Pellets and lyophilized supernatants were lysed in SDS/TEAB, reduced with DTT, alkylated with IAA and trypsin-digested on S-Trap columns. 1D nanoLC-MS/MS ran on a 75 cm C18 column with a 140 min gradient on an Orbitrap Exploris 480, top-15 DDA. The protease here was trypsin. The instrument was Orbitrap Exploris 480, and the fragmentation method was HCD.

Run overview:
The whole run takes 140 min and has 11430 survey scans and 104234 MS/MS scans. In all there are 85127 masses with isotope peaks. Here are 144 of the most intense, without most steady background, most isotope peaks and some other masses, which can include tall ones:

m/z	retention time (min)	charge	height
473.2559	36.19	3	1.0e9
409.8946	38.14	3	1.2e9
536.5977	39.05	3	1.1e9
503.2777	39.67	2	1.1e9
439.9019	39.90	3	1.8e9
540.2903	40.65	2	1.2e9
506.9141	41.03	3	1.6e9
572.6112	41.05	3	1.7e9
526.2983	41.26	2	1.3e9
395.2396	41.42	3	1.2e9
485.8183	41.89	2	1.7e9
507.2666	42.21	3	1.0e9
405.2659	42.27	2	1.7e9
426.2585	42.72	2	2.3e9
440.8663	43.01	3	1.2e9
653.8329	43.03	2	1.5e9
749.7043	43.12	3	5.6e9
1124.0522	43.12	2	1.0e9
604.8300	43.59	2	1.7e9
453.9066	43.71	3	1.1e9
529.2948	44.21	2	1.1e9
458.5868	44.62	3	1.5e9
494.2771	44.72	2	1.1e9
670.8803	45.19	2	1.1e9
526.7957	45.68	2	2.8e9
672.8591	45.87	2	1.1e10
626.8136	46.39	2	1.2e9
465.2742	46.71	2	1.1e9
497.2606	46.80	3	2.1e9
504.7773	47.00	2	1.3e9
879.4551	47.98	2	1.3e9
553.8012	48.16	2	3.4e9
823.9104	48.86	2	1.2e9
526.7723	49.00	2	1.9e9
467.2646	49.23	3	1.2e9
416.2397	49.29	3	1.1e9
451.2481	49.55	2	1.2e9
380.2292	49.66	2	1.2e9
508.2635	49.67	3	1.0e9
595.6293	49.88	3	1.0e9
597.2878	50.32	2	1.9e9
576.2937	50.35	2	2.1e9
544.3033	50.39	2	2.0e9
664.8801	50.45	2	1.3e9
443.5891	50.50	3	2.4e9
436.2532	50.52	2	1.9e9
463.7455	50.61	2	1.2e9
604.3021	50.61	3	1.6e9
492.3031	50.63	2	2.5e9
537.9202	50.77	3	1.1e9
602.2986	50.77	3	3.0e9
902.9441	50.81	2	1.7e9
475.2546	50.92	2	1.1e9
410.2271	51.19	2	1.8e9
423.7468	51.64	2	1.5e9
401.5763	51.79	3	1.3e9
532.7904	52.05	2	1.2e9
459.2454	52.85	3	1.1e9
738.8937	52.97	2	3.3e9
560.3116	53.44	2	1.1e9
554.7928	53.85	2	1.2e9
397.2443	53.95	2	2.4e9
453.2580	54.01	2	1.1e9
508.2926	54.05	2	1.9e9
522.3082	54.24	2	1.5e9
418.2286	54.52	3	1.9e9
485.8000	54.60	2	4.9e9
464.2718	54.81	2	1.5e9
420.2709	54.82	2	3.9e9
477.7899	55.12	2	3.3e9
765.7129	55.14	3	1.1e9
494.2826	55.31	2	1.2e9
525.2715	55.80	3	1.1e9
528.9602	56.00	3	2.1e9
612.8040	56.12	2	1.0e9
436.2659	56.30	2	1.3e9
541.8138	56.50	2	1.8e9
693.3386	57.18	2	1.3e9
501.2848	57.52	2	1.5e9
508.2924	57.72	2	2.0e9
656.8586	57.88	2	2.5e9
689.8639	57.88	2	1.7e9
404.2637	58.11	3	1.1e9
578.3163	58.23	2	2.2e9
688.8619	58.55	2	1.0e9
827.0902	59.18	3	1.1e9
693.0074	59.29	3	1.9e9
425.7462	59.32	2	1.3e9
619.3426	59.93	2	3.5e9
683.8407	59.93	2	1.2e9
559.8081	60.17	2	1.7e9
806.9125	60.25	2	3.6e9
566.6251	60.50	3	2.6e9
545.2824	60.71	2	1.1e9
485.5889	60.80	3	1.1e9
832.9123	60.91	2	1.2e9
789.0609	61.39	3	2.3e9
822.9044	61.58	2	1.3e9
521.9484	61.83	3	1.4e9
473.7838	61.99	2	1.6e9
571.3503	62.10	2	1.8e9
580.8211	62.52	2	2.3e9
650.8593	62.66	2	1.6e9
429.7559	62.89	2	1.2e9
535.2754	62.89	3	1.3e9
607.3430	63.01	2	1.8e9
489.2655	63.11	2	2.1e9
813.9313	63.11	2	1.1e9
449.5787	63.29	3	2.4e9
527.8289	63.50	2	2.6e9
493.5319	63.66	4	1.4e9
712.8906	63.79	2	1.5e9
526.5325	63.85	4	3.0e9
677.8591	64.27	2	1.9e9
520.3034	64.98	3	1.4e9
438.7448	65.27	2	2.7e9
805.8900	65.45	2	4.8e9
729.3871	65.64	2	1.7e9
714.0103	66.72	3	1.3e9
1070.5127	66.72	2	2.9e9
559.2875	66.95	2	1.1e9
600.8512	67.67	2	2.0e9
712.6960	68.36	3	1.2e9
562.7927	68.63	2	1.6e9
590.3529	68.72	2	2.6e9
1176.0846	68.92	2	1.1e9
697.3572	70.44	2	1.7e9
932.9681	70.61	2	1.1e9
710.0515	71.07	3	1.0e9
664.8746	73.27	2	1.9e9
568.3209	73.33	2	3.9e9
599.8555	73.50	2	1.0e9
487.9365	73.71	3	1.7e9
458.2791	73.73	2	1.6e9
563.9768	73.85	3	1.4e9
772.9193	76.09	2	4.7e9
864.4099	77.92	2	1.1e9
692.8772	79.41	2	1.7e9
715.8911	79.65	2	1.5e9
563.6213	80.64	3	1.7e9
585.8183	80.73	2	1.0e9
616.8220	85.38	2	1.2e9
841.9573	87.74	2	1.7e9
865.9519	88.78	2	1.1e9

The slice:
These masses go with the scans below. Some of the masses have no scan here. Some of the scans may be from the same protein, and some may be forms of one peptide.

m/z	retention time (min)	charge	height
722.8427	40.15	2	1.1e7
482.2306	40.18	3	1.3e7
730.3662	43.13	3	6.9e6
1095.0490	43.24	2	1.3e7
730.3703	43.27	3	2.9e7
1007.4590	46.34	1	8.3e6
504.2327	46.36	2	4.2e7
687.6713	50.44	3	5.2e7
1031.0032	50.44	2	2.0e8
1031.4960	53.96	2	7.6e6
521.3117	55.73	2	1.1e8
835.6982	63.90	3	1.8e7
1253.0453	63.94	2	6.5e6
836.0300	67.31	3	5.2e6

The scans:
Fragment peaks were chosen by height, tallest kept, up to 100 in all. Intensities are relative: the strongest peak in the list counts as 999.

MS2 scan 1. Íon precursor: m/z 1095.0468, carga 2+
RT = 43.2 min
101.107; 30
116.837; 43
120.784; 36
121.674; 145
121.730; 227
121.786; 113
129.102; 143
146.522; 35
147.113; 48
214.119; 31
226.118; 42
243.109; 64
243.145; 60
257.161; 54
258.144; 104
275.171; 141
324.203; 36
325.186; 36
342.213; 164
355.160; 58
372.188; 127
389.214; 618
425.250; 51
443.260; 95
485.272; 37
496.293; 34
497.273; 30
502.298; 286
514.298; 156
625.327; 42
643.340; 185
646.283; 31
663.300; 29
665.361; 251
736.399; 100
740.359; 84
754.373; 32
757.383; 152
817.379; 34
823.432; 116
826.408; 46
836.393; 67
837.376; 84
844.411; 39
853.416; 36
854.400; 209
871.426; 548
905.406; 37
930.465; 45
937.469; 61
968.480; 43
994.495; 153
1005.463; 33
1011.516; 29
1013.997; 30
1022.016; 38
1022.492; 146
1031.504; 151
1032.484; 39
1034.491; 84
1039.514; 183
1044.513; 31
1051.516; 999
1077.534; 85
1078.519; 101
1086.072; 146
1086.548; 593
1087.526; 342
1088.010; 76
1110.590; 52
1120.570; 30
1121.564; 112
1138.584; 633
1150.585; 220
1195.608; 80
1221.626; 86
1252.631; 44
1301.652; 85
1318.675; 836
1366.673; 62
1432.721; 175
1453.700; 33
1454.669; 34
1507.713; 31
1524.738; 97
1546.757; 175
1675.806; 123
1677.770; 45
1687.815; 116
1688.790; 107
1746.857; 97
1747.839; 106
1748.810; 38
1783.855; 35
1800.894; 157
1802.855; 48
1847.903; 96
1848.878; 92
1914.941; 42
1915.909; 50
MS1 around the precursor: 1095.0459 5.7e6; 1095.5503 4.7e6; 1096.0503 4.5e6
Peak identities:
147.113 → y1 +K
275.171 → y2 +Q
389.214 → y3 +N
502.298 → y4 +I
665.361 → y5 +Y
736.399 → y6 +A
823.432 → y7 +S
937.469 → y8 +N
994.495 → y9 +G
1051.516 → y10 +G
1150.585 → y11 +V
1221.626 → y12 +A
1318.675 → y13 +P
1432.721 → y14 +N
1546.757 → y15 +N
1675.806 → y16 +E
1847.903 → y18 +TA
243.145 → b2 +KN
342.213 → b3 +V
443.260 → b4 +T
514.298 → b5 +A
643.340 → b6 +E
757.383 → b7 +N
871.426 → b8 +N
968.480 → b9 +P
1039.514 → b10 +A
1138.584 → b11 +V
1195.608 → b12 +G
1252.631 → b13 +G
1366.673 → b14 +N
1453.700 → b15 +S
1524.738 → b16 +A
1687.815 → b17 +Y
844.411 → b17 2+
1800.894 → b18 +I
1914.941 → b19 +N
129.102 → y1-H2O
257.161 → y2-H2O
258.144 → y2-NH3
372.188 → y3-NH3
485.272 → y4-NH3
1034.491 → y10-NH3
1301.652 → y13-NH3
226.118 → b2-NH3
324.203 → b3-H2O
325.186 → b3-NH3
425.250 → b4-H2O
496.293 → b5-H2O
497.273 → b5-NH3
625.327 → b6-H2O
740.359 → b7-NH3
853.416 → b8-H2O
854.400 → b8-NH3
1022.492 → b10-NH3
1120.570 → b11-H2O
1121.564 → b11-NH3
1507.713 → b16-NH3
1783.855 → b18-NH3
101.107 → a1
1011.516 → a10
1110.590 → a11
214.119 → int(NV)
243.109 → int(NQ)
Likeliest peptide: KNVTAENNPAVGGNSAYINQK, almost certain

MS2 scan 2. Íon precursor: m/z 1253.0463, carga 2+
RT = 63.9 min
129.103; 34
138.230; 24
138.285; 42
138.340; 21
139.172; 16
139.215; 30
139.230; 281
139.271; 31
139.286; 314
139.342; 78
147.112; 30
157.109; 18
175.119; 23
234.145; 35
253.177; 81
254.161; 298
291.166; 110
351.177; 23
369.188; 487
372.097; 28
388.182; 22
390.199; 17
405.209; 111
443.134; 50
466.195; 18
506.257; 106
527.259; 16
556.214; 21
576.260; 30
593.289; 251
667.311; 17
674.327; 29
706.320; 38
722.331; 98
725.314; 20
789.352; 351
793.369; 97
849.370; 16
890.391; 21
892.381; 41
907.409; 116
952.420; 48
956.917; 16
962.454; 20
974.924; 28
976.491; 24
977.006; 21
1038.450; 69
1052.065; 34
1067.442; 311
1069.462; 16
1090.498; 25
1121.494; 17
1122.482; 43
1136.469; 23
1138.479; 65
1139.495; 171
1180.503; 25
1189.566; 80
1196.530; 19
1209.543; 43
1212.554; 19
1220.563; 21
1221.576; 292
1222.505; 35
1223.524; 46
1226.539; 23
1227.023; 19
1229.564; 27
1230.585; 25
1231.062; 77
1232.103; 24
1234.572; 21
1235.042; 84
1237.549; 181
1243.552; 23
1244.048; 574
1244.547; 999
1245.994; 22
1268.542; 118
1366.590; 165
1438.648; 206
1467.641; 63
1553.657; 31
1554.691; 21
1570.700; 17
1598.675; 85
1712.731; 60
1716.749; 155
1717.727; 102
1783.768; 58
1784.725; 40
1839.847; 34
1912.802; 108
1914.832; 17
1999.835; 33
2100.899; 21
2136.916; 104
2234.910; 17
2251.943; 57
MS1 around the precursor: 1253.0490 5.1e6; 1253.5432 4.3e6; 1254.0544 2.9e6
Peak identities:
147.112 → y1 +K
234.145 → y2 +S
291.166 → y3 +G
405.209 → y4 +N
506.257 → y5 +T
593.289 → y6 +S
722.331 → y7 +E
793.369 → y8 +A
907.409 → y9 +N
1038.450 → y10 +M
1139.495 → y11 +T
1268.542 → y12 +E
1438.648 → y14 +AV
1553.657 → y15 +D
1716.749 → y16 +Y
2136.916 → y20
2251.943 → y21 +D
254.161 → b2 +RP
369.188 → b3 +D
527.259 → b5 +GT
674.327 → b6 +F
789.352 → b7 +D
952.420 → b8 +Y
1067.442 → b9 +D
1138.479 → b10 +A
1237.549 → b11 +V
1366.590 → b12 +E
1467.641 → b13 +T
1598.675 → b14 +M
1712.731 → b15 +N
1783.768 → b16 +A
892.381 → b16 2+
1912.802 → b17 +E
956.917 → b17 2+
1999.835 → b18 +S
2100.899 → b19 +T
1136.469 → b21 2+ +NG
129.103 → y1-H2O
388.182 → y4-NH3
576.260 → y6-NH3
890.391 → y9-NH3
1121.494 → y11-H2O
1122.482 → y11-NH3
2234.910 → y21-NH3
351.177 → b3-H2O
725.314 → b13-H2O 2+
1244.048 → parent-H2O 2+
1244.547 → parent-NH3 2+
Likeliest peptide: RPDGTFDYDAVETMNAESTNGSK, almost certain

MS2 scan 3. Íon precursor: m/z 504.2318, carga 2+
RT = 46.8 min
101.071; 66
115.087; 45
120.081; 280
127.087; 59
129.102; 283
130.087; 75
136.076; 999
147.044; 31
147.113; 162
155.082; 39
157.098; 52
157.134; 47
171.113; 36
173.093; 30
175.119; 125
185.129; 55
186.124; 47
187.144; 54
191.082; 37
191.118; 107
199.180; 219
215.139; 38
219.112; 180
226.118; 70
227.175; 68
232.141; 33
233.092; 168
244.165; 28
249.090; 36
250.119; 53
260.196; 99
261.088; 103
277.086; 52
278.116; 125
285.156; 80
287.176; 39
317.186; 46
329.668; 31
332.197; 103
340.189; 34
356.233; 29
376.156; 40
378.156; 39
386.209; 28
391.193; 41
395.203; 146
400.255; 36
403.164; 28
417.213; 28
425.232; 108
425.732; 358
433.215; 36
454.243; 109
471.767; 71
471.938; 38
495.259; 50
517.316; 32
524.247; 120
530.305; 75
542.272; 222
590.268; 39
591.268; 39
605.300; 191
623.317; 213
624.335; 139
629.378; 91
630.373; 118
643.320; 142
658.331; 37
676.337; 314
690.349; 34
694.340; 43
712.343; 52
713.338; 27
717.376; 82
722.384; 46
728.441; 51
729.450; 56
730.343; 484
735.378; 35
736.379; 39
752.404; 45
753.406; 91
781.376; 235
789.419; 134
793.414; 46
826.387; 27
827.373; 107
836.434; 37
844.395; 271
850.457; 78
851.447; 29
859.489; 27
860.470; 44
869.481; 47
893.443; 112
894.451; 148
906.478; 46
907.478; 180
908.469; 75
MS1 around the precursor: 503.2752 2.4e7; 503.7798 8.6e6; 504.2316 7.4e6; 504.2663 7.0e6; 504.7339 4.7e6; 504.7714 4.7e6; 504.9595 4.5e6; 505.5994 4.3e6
Peak identities:
175.119 → y1 +R
395.203 → y3 +GY
542.272 → y4 +F
643.320 → y5 +T
844.395 → y7 +NS
278.116 → b2 +YN
712.343 → y6-H2O
826.387 → y7-H2O
827.373 → y7-NH3
261.088 → b2-NH3
250.119 → a2
120.081 → immonium F
136.076 → immonium Y
Likeliest peptide: YNSTFGYR, almost certain
Likely interfering peptide: M(ox)EVVNALGR [z=2] - y2 232.141, b2 277.086, b3 376.156, y5 530.305, y6 629.378, y7 728.441

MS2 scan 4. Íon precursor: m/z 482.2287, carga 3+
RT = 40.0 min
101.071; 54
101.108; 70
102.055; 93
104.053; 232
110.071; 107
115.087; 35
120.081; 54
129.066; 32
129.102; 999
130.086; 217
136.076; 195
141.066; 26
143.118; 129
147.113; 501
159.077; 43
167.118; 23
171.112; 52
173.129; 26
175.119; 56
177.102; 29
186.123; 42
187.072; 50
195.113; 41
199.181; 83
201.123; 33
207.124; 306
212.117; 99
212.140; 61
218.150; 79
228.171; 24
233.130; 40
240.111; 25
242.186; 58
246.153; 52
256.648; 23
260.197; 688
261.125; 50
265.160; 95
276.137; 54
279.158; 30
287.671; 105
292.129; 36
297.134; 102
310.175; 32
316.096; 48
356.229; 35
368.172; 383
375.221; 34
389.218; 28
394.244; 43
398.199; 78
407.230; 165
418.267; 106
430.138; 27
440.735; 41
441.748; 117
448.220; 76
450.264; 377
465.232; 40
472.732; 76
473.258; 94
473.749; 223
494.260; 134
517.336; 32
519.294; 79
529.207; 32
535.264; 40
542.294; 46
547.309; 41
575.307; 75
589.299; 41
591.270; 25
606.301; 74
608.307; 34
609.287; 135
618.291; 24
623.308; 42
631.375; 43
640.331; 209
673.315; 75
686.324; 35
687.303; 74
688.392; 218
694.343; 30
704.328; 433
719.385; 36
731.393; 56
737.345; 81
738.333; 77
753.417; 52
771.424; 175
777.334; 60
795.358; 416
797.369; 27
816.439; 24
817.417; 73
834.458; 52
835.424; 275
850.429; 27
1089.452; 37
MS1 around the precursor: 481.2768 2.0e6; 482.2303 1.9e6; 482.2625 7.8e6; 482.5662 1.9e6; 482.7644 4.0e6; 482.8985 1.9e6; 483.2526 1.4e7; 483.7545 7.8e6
Peak identities:
147.113 → y1 +K
310.175 → y2 +Y
407.230 → y3 +P
494.260 → y4 +S
609.287 → y5 +D
738.333 → y6 +E
795.358 → y7 +G
1089.452 → y9 +YM
673.315 → y11 2+ +KQ
228.171 → b2 +VK
356.229 → b3 +Q
519.294 → b4 +Y
129.102 → y1-H2O
130.086 → y1-NH3
389.218 → y3-H2O
591.270 → y5-H2O
777.334 → y7-H2O
101.071 → immonium Q
101.108 → immonium K
102.055 → immonium E
104.053 → immonium M
136.076 → immonium Y
Likeliest peptide: VKQYMGEDSPYK, almost certain
Likely interfering peptide: KM(ox)LAEDLK [z=2] - y2 260.197, b2 276.137, y3 375.221, y5 575.307, b5 589.299, y6 688.392, b6 704.328, b7 817.417, y7 835.424

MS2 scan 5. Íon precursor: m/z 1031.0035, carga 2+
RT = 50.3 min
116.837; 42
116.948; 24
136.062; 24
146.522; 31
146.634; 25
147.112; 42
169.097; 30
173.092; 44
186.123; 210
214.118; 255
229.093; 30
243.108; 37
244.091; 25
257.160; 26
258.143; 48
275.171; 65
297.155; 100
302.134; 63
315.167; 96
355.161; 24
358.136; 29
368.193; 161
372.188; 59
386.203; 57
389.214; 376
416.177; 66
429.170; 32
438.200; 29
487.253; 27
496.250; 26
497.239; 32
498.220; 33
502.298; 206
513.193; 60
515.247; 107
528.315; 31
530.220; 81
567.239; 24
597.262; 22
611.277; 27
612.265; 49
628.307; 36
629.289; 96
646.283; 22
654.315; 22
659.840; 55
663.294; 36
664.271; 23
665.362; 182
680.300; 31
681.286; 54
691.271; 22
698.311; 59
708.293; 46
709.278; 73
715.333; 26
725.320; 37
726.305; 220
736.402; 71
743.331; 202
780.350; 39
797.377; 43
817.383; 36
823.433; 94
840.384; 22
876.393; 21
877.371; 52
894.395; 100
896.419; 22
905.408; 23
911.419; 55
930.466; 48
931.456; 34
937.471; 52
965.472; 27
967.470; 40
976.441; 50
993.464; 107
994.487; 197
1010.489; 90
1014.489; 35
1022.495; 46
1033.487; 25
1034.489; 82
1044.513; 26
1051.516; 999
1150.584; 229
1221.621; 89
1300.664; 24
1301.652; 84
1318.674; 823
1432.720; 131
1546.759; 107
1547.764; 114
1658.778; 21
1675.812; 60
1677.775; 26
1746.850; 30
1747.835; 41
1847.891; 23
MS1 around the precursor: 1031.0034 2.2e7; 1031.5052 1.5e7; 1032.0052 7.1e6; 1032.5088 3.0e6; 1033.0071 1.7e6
Compared with scan 1, this peptide measures about 128.09 Da lighter. The peaks in common include that scan's y10, y11, y12, y13, y14, y15, y16 and y18. Shifted by that mass: scan 1's b4 to 315.167 (b3 here), b5 to 386.203 (b4 here), b6 to 515.247 (b5 here), b7 to 629.289 (b6 here), b8 to 743.331 (b7 here).
Peak identities:
147.112 → y1 +K
275.171 → y2 +Q
389.214 → y3 +N
502.298 → y4 +I
665.362 → y5 +Y
736.402 → y6 +A
823.433 → y7 +S
937.471 → y8 +N
994.487 → y9 +G
1051.516 → y10 +G
1150.584 → y11 +V
1221.621 → y12 +A
1318.674 → y13 +P
659.840 → y13 2+
1432.720 → y14 +N
1546.759 → y15 +N
1675.812 → y16 +E
1746.850 → y17 +A
1847.891 → y18 +T
214.118 → b2 +NV
315.167 → b3 +T
386.203 → b4 +A
515.247 → b5 +E
629.289 → b6 +N
743.331 → b7 +N
840.384 → b8 +P
911.419 → b9 +A
1010.489 → b10 +V
257.160 → y2-H2O
258.143 → y2-NH3
372.188 → y3-NH3
1034.489 → y10-NH3
1300.664 → y13-H2O
1301.652 → y13-NH3
1658.778 → y16-NH3
965.472 → y19-NH3 2+
297.155 → b3-H2O
368.193 → b4-H2O
497.239 → b5-H2O
498.220 → b5-NH3
611.277 → b6-H2O
612.265 → b6-NH3
725.320 → b7-H2O
726.305 → b7-NH3
894.395 → b9-NH3
993.464 → b10-NH3
186.123 → a2
487.253 → a5
715.333 → a7
1022.495 → parent-NH3 2+
169.097 → int(PA)
173.092 → int(TA)
229.093 → int(NN)
243.108 → int(NQ)
244.091 → int(EN)
302.134 → int(TAE)
358.136 → int(ENN)
416.177 → int(TAEN)
429.170 → int(AENN)
496.250 → int(PAVGGN)
1547.764 → y15 iso1
Likeliest peptide: NVTAENNPAVGGNSAYINQK, almost certain

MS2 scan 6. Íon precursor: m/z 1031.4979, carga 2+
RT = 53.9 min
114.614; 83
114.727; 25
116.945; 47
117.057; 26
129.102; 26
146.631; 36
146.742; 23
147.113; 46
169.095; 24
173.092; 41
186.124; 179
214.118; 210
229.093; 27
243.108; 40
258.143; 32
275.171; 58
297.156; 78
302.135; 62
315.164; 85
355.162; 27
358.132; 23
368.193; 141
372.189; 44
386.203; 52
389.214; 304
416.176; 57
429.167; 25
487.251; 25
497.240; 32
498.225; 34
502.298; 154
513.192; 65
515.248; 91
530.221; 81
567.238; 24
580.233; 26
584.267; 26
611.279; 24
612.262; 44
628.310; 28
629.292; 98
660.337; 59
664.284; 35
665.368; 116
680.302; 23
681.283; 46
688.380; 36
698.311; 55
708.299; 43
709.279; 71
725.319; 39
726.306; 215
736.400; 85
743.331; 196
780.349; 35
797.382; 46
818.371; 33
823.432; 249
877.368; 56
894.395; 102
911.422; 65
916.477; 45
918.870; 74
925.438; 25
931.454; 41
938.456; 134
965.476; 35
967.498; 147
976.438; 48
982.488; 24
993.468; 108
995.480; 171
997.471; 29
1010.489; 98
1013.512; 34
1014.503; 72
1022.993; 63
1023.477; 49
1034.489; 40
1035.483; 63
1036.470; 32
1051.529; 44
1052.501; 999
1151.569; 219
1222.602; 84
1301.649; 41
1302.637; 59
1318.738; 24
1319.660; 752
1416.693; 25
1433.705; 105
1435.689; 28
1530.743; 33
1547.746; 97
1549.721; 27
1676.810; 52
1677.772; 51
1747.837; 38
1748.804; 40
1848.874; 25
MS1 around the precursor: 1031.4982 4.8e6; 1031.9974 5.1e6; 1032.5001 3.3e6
Compared with scan 5, the neutral mass is about 0.99 Da heavier. Recurring here: scan 5's b10, y1, y2, y3, y4, y5, y6 and y7. Moved by the same mass: scan 5's y8 to 938.456, y9 to 995.480, y10 to 1052.501, y11 to 1151.569, y12 to 1222.602.
Peak identities:
147.113 → y1 +K
275.171 → y2 +Q
389.214 → y3 +N
502.298 → y4 +I
665.368 → y5 +Y
736.400 → y6 +A
823.432 → y7 +S
938.456 → y8 +N(deam)
995.480 → y9 +G
1052.501 → y10 +G
1151.569 → y11 +V
1222.602 → y12 +A
1319.660 → y13 +P
660.337 → y13 2+
1433.705 → y14 +N
1547.746 → y15 +N
1747.837 → y17 +AE
1848.874 → y18 +T
214.118 → b2 +NV
315.164 → b3 +T
386.203 → b4 +A
515.248 → b5 +E
629.292 → b6 +N
743.331 → b7 +N
911.422 → b9 +PA
1010.489 → b10 +V
129.102 → y1-H2O
258.143 → y2-NH3
372.189 → y3-NH3
1034.489 → y10-H2O
1035.483 → y10-NH3
1301.649 → y13-H2O
1302.637 → y13-NH3
965.476 → y19-H2O 2+
297.156 → b3-H2O
368.193 → b4-H2O
497.240 → b5-H2O
498.225 → b5-NH3
611.279 → b6-H2O
612.262 → b6-NH3
725.319 → b7-H2O
726.306 → b7-NH3
894.395 → b9-NH3
993.468 → b10-NH3
186.124 → a2
487.251 → a5
169.095 → int(PA)
173.092 → int(TA)
229.093 → int(NN)
243.108 → int(NQ)
302.135 → int(TAE)
416.176 → int(TAEN)
Likeliest peptide: NVTAENNPAVGGN(deam)SAYINQK, almost certain

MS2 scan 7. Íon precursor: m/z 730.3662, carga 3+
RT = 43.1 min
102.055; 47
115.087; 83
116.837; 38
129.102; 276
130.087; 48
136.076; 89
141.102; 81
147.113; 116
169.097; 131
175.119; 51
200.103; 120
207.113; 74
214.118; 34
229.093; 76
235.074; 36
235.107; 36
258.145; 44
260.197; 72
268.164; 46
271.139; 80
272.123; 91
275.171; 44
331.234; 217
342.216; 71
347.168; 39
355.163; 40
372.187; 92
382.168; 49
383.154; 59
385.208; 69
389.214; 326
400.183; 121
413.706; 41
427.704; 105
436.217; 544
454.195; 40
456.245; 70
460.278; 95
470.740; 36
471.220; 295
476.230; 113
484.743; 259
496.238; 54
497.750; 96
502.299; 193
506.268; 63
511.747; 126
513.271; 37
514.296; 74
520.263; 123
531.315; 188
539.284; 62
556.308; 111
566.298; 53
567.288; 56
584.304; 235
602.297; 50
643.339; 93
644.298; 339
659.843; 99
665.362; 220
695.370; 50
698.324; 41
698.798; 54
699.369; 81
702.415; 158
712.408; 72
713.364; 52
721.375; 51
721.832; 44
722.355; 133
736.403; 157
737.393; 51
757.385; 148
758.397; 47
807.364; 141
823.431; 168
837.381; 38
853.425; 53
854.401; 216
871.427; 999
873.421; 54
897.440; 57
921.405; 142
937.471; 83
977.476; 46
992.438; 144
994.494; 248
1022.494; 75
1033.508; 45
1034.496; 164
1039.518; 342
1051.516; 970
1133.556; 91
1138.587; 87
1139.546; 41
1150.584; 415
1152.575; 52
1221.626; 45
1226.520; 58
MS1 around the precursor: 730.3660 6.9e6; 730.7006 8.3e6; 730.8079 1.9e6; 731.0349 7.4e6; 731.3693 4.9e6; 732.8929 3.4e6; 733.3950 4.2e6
Same neutral mass as scan 1, in a different charge state and at about the same time. Recurring here: scan 1's y5, y6, y7, y8, y9, y10, y11 and y12.
Peak identities:
147.113 → y1 +K
275.171 → y2 +Q
389.214 → y3 +N
502.299 → y4 +I
665.362 → y5 +Y
736.403 → y6 +A
823.431 → y7 +S
937.471 → y8 +N
994.494 → y9 +G
497.750 → y9 2+
1051.516 → y10 +G
1150.584 → y11 +V
1221.626 → y12 +A
659.843 → y13 2+ +P
342.216 → b3 +KNV
514.296 → b5 +TA
643.339 → b6 +E
757.385 → b7 +N
871.427 → b8 +N
436.217 → b8 2+
484.743 → b9 2+ +P
1039.518 → b10 +A
520.263 → b10 2+
1138.587 → b11 +V
129.102 → y1-H2O
130.087 → y1-NH3
258.145 → y2-NH3
372.187 → y3-NH3
977.476 → y9-NH3
1033.508 → y10-H2O
1034.496 → y10-NH3
1133.556 → y11-NH3
567.288 → y11-NH3 2+
854.401 → b8-NH3
427.704 → b8-NH3 2+
476.230 → b9-NH3 2+
1022.494 → b10-NH3
511.747 → b10-NH3 2+
141.102 → int(PA-CO)
169.097 → int(PA)
207.113 → int(AY-CO)
214.118 → int(NV)
229.093 → int(NN)
235.107 → int(AY)
268.164 → int(PAV)
102.055 → immonium E
136.076 → immonium Y
Likeliest peptide: KNVTAENNPAVGGNSAYINQK, highly likely

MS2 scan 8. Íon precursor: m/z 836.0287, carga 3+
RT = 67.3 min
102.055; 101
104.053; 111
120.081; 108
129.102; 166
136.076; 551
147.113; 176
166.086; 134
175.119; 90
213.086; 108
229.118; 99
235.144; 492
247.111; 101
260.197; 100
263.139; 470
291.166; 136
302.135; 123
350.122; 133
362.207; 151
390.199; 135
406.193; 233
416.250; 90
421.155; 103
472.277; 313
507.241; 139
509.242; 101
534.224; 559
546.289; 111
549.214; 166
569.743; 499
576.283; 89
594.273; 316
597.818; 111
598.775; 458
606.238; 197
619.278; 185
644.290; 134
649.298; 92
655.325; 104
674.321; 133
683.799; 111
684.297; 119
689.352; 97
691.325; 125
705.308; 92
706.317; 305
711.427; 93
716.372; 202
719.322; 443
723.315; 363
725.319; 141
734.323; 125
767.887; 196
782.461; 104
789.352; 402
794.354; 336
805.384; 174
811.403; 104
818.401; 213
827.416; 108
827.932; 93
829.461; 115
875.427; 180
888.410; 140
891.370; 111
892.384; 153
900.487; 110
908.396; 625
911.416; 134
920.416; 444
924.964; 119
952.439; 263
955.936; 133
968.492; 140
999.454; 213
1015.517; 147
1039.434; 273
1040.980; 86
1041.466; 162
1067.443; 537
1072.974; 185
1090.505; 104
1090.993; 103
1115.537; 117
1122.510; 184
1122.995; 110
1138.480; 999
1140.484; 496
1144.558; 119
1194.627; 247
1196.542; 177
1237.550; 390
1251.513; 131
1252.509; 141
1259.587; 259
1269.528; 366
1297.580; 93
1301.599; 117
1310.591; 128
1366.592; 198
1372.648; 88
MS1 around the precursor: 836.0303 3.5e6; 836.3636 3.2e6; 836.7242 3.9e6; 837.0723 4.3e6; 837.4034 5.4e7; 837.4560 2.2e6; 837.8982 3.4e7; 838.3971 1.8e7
Against scan 2, this peptide measures about 0.99 Da heavier. Shared peaks include that scan's b7, b9, b10, b11, b12, b16 2+, y1 and y3. Moved by the same mass: scan 2's y4 to 406.193, y5 to 507.241, y6 to 594.273, y7 to 723.315, y8 to 794.354.
Peak identities:
147.113 → y1 +K
291.166 → y3 +GS
406.193 → y4 +N(deam)
507.241 → y5 +T
594.273 → y6 +S
723.315 → y7 +E
794.354 → y8 +A
908.396 → y9 +N
1039.434 → y10 +M
1140.484 → y11 +T
1269.528 → y12 +E
674.321 → b6
789.352 → b7 +D
1067.443 → b9 +YD
534.224 → b9 2+
1138.480 → b10 +A
569.743 → b10 2+
1237.550 → b11 +V
619.278 → b11 2+
1366.592 → b12 +E
683.799 → b12 2+
734.323 → b13 2+ +T
892.384 → b16 2+ +MNA
129.102 → y1-H2O
705.308 → y7-H2O
891.370 → y9-NH3
1251.513 → y12-H2O
1252.509 → y12-NH3
509.242 → b5-H2O
725.319 → b13-H2O 2+
213.086 → int(PD)
229.118 → int(VE)
102.055 → immonium E
104.053 → immonium M
120.081 → immonium F
136.076 → immonium Y
684.297 → b12 2+ iso1
Likeliest peptide: RPDGTFDYDAVETMNAESTN(deam)GSK, almost certain

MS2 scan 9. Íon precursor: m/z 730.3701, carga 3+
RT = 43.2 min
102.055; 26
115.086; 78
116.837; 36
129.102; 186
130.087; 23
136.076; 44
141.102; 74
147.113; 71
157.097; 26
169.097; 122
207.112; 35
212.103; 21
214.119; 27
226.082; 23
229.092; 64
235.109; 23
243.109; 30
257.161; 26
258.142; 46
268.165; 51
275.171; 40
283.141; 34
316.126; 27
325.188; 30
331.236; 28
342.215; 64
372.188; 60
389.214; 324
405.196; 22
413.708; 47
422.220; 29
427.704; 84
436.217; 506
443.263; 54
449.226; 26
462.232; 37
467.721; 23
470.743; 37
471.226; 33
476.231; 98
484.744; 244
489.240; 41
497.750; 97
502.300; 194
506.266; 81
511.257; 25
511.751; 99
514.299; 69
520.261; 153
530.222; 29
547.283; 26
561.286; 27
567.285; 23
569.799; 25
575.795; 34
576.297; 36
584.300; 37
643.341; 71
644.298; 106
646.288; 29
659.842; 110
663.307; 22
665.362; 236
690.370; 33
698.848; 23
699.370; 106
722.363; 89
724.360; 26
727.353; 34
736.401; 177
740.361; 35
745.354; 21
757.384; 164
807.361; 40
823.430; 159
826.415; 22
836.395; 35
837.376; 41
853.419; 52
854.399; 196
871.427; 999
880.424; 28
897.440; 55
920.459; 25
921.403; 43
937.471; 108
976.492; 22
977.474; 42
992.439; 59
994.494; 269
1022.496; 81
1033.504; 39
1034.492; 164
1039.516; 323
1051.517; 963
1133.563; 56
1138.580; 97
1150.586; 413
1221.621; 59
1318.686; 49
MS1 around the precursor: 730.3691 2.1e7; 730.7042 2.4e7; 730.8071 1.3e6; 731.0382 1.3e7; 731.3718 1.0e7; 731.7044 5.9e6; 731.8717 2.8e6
The same neutral mass as scan 1, at another charge and at about the same time. The peaks in common include that scan's y6, y7, y8, y9, y10, y11, y12 and y13.
Peak identities:
147.113 → y1 +K
275.171 → y2 +Q
389.214 → y3 +N
502.300 → y4 +I
665.362 → y5 +Y
736.401 → y6 +A
823.430 → y7 +S
937.471 → y8 +N
994.494 → y9 +G
497.750 → y9 2+
1051.517 → y10 +G
1150.586 → y11 +V
575.795 → y11 2+
1221.621 → y12 +A
1318.686 → y13 +P
659.842 → y13 2+
342.215 → b3 +KNV
443.263 → b4 +T
514.299 → b5 +A
643.341 → b6 +E
757.384 → b7 +N
871.427 → b8 +N
436.217 → b8 2+
484.744 → b9 2+ +P
1039.516 → b10 +A
520.261 → b10 2+
1138.580 → b11 +V
569.799 → b11 2+
727.353 → b15 2+
129.102 → y1-H2O
130.087 → y1-NH3
257.161 → y2-H2O
258.142 → y2-NH3
372.188 → y3-NH3
976.492 → y9-H2O
977.474 → y9-NH3
489.240 → y9-NH3 2+
1033.504 → y10-H2O
1034.492 → y10-NH3
1133.563 → y11-NH3
567.285 → y11-NH3 2+
325.188 → b3-NH3
740.361 → b7-NH3
853.419 → b8-H2O
854.399 → b8-NH3
427.704 → b8-NH3 2+
476.231 → b9-NH3 2+
1022.496 → b10-NH3
511.257 → b10-H2O 2+
511.751 → b10-NH3 2+
561.286 → b11-NH3 2+
724.360 → parent-H2O 3+
141.102 → int(PA-CO)
157.097 → int(VG)
169.097 → int(PA)
207.112 → int(AY-CO)
212.103 → int(NP)
214.119 → int(NV)
229.092 → int(NN)
235.109 → int(AY)
243.109 → int(NQ)
268.165 → int(PAV)
283.141 → int(NPA)
316.126 → int(GGNS)
462.232 → int(AYIN)
102.055 → immonium E
136.076 → immonium Y
576.297 → y11 2+ iso1
Likeliest peptide: KNVTAENNPAVGGNSAYINQK, almost certain

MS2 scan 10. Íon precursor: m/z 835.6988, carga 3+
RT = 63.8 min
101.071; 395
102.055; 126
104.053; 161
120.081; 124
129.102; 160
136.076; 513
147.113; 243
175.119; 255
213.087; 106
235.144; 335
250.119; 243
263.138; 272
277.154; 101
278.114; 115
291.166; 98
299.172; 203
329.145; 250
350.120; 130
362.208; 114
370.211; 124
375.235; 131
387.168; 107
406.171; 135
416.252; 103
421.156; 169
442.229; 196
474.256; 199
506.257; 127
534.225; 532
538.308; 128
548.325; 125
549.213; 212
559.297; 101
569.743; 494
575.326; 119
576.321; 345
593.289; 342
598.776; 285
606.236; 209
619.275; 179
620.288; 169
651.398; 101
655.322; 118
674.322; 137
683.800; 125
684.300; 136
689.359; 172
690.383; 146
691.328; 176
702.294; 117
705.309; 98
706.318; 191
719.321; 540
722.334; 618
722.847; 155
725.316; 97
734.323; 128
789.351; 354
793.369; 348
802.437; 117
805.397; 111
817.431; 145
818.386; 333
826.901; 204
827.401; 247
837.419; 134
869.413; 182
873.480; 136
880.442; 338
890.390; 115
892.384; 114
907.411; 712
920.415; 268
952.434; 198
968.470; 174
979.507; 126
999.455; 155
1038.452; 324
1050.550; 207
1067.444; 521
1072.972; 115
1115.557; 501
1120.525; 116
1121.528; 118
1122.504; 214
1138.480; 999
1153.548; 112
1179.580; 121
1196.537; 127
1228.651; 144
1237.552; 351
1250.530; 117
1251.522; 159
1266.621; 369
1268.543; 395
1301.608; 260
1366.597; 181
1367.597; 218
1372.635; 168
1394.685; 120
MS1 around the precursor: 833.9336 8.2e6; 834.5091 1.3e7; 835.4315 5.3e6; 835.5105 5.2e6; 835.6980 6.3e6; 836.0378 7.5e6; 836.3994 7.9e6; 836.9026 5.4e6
The same neutral mass as scan 2, at another charge and at about the same time. The peaks in common include that scan's y3, y5, y6, y7, y8, y9, y10 and y12.
Peak identities:
147.113 → y1 +K
291.166 → y3 +GS
506.257 → y5 +TN
593.289 → y6 +S
722.334 → y7 +E
793.369 → y8 +A
907.411 → y9 +N
1038.452 → y10 +M
1268.543 → y12 +ET
674.322 → b6
789.351 → b7 +D
1067.444 → b9 +YD
534.225 → b9 2+
1138.480 → b10 +A
569.743 → b10 2+
1237.552 → b11 +V
619.275 → b11 2+
1366.597 → b12 +E
683.800 → b12 2+
734.323 → b13 2+ +T
892.384 → b16 2+ +MNA
129.102 → y1-H2O
705.309 → y7-NH3
890.390 → y9-NH3
1250.530 → y12-H2O
1251.522 → y12-NH3
725.316 → b13-H2O 2+
213.087 → int(PD)
102.055 → immonium E
104.053 → immonium M
120.081 → immonium F
136.076 → immonium Y
684.300 → b12 2+ iso1
1367.597 → b12 iso1
Likeliest peptide: RPDGTFDYDAVETMNAESTNGSK, almost certain
Likely interfering peptide: NYQSEAVFLSEEQK [z=2] - b2 278.114, b3 406.171, y5 620.288, y7 880.442, y8 979.507, y9 1050.550, y11 1266.621, y12 1394.685

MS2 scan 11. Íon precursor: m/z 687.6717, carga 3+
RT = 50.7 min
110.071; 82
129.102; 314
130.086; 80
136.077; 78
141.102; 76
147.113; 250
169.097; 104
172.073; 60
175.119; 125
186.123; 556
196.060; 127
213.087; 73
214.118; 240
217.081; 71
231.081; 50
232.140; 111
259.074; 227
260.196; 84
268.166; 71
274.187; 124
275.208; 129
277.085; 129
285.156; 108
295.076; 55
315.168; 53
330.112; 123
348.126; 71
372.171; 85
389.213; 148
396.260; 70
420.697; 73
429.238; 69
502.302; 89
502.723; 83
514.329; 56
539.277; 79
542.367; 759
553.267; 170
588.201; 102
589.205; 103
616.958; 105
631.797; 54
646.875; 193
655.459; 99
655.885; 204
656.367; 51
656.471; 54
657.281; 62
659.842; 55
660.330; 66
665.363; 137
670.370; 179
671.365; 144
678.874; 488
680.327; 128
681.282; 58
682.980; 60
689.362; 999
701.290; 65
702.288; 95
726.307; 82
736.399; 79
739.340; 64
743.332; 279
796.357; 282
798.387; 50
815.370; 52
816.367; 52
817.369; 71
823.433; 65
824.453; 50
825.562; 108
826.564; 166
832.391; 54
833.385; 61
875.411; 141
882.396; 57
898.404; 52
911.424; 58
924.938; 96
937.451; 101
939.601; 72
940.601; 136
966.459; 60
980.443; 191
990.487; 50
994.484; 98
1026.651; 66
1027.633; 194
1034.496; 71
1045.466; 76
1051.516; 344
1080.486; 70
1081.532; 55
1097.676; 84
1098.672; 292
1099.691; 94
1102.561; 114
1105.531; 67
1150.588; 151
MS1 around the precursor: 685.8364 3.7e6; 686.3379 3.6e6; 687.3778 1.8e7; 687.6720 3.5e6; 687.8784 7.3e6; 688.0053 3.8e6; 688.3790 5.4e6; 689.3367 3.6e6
The same neutral mass as scan 5, in a different charge state and at about the same time. Recurring here: scan 5's y4, y5, y6, y7, y9, y10, y11 and y13 2+.
Peak identities:
147.113 → y1 +K
389.213 → y3 +NQ
502.302 → y4 +I
665.363 → y5 +Y
736.399 → y6 +A
823.433 → y7 +S
994.484 → y9 +GN
1051.516 → y10 +G
1150.588 → y11 +V
659.842 → y13 2+ +PA
214.118 → b2 +NV
315.168 → b3 +T
743.332 → b7
911.424 → b9 +PA
129.102 → y1-H2O
130.086 → y1-NH3
1034.496 → y10-NH3
726.307 → b7-NH3
186.123 → a2
268.166 → int(PAV)
285.156 → int(AVGG)
136.077 → immonium Y
Likeliest peptide: NVTAENNPAVGGNSAYINQK, almost certain
Likely interfering peptide: EM(ox)ASNGLIPGIKK [z=2] - y2 275.208, b2 277.085, b3 348.126, y5 542.367, b8 832.391, y9 939.601, y11 1097.676

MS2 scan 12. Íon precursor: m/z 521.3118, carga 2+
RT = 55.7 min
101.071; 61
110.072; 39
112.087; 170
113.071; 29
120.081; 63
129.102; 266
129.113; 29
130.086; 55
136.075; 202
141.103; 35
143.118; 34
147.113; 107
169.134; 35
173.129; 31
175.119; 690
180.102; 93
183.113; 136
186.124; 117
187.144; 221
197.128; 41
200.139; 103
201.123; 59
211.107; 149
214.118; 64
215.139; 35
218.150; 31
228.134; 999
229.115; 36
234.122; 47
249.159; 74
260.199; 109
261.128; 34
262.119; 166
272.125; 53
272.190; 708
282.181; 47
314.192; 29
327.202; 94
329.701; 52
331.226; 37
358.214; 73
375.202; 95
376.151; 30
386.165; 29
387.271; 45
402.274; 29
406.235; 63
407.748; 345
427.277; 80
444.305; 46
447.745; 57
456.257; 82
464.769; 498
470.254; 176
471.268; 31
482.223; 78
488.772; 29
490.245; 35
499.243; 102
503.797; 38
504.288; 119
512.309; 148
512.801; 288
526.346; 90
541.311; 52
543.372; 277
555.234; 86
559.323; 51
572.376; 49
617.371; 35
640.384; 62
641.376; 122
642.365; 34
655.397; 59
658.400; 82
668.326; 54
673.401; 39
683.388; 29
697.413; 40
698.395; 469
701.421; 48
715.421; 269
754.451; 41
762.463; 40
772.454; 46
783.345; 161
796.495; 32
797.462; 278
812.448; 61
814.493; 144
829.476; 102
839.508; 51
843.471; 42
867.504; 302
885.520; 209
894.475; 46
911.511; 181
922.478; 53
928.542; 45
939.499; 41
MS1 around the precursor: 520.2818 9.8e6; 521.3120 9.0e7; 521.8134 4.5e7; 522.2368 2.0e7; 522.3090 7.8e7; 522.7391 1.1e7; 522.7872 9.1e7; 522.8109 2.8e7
Peak identities:
175.119 → y1 +R
444.305 → y3 +LR
543.372 → y4 +V
272.190 → y4 2+
658.400 → y5 +D
329.701 → y5 2+
715.421 → y6 +G
358.214 → y6 2+
814.493 → y7 +V
407.748 → y7 2+
464.769 → y8 2+ +N
228.134 → b2 +LN
327.202 → b3 +V
867.504 → b8
314.192 → y2-NH3
427.277 → y3-NH3
526.346 → y4-NH3
640.384 → y5-H2O
641.376 → y5-NH3
697.413 → y6-H2O
698.395 → y6-NH3
797.462 → y7-NH3
911.511 → y8-NH3
456.257 → y8-NH3 2+
211.107 → b2-NH3
482.223 → b5-NH3
200.139 → a2
839.508 → a8
512.309 → parent-H2O 2+
512.801 → parent-NH3 2+
186.124 → int(NV-CO)
214.118 → int(NV)
272.125 → int(VGD)
386.165 → int(NVGD)
112.087 → immonium R-NH3
129.113 → immonium R
Likeliest peptide: LNVGDVLRR, almost certain
Likely interfering peptide: TLQEGIALAK [z=2] - y1 147.113, b2 215.139, y2 218.150, y4 402.274, y6 572.376, y7 701.421, y8 829.476

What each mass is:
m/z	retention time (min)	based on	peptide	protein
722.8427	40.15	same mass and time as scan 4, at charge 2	VKQYMGEDSPYK	TonB-dependent receptor (A0A3E4KRE7)
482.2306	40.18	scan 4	VKQYMGEDSPYK	TonB-dependent receptor (A0A3E4KRE7)
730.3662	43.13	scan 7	KNVTAENNPAVGGNSAYINQK	TonB-dependent receptor (A0A3E4KRE7)
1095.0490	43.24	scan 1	KNVTAENNPAVGGNSAYINQK	TonB-dependent receptor (A0A3E4KRE7)
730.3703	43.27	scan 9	KNVTAENNPAVGGNSAYINQK	TonB-dependent receptor (A0A3E4KRE7)
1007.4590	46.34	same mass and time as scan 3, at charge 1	YNSTFGYR	TonB-dependent receptor (A0A3E4KRE7)
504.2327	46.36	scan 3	YNSTFGYR	TonB-dependent receptor (A0A3E4KRE7)
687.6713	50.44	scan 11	NVTAENNPAVGGNSAYINQK	TonB-dependent receptor (A0A3E4KRE7)
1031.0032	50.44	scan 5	NVTAENNPAVGGNSAYINQK	TonB-dependent receptor (A0A3E4KRE7)
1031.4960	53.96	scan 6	NVTAENNPAVGGN(deam)SAYINQK	TonB-dependent receptor (A0A3E4KRE7)
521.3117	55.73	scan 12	LNVGDVLRR	TonB-dependent receptor (A0A3E4KRE7)
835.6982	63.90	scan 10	RPDGTFDYDAVETMNAESTNGSK	TonB-dependent receptor (A0A3E4KRE7)
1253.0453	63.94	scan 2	RPDGTFDYDAVETMNAESTNGSK	TonB-dependent receptor (A0A3E4KRE7)
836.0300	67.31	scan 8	RPDGTFDYDAVETMNAESTN(deam)GSK	TonB-dependent receptor (A0A3E4KRE7)

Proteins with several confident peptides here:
- Scans 1, 2, 3, 4, 5, 6, 7, 8, 9, 10, 11 and 12: 6 peptides of TonB-dependent receptor (DWX27_23840, A0A3E4KRE7, Bacteroides intestinalis). These scans cover residues 336-355, 426-448 and 510-539 of its 899 residues.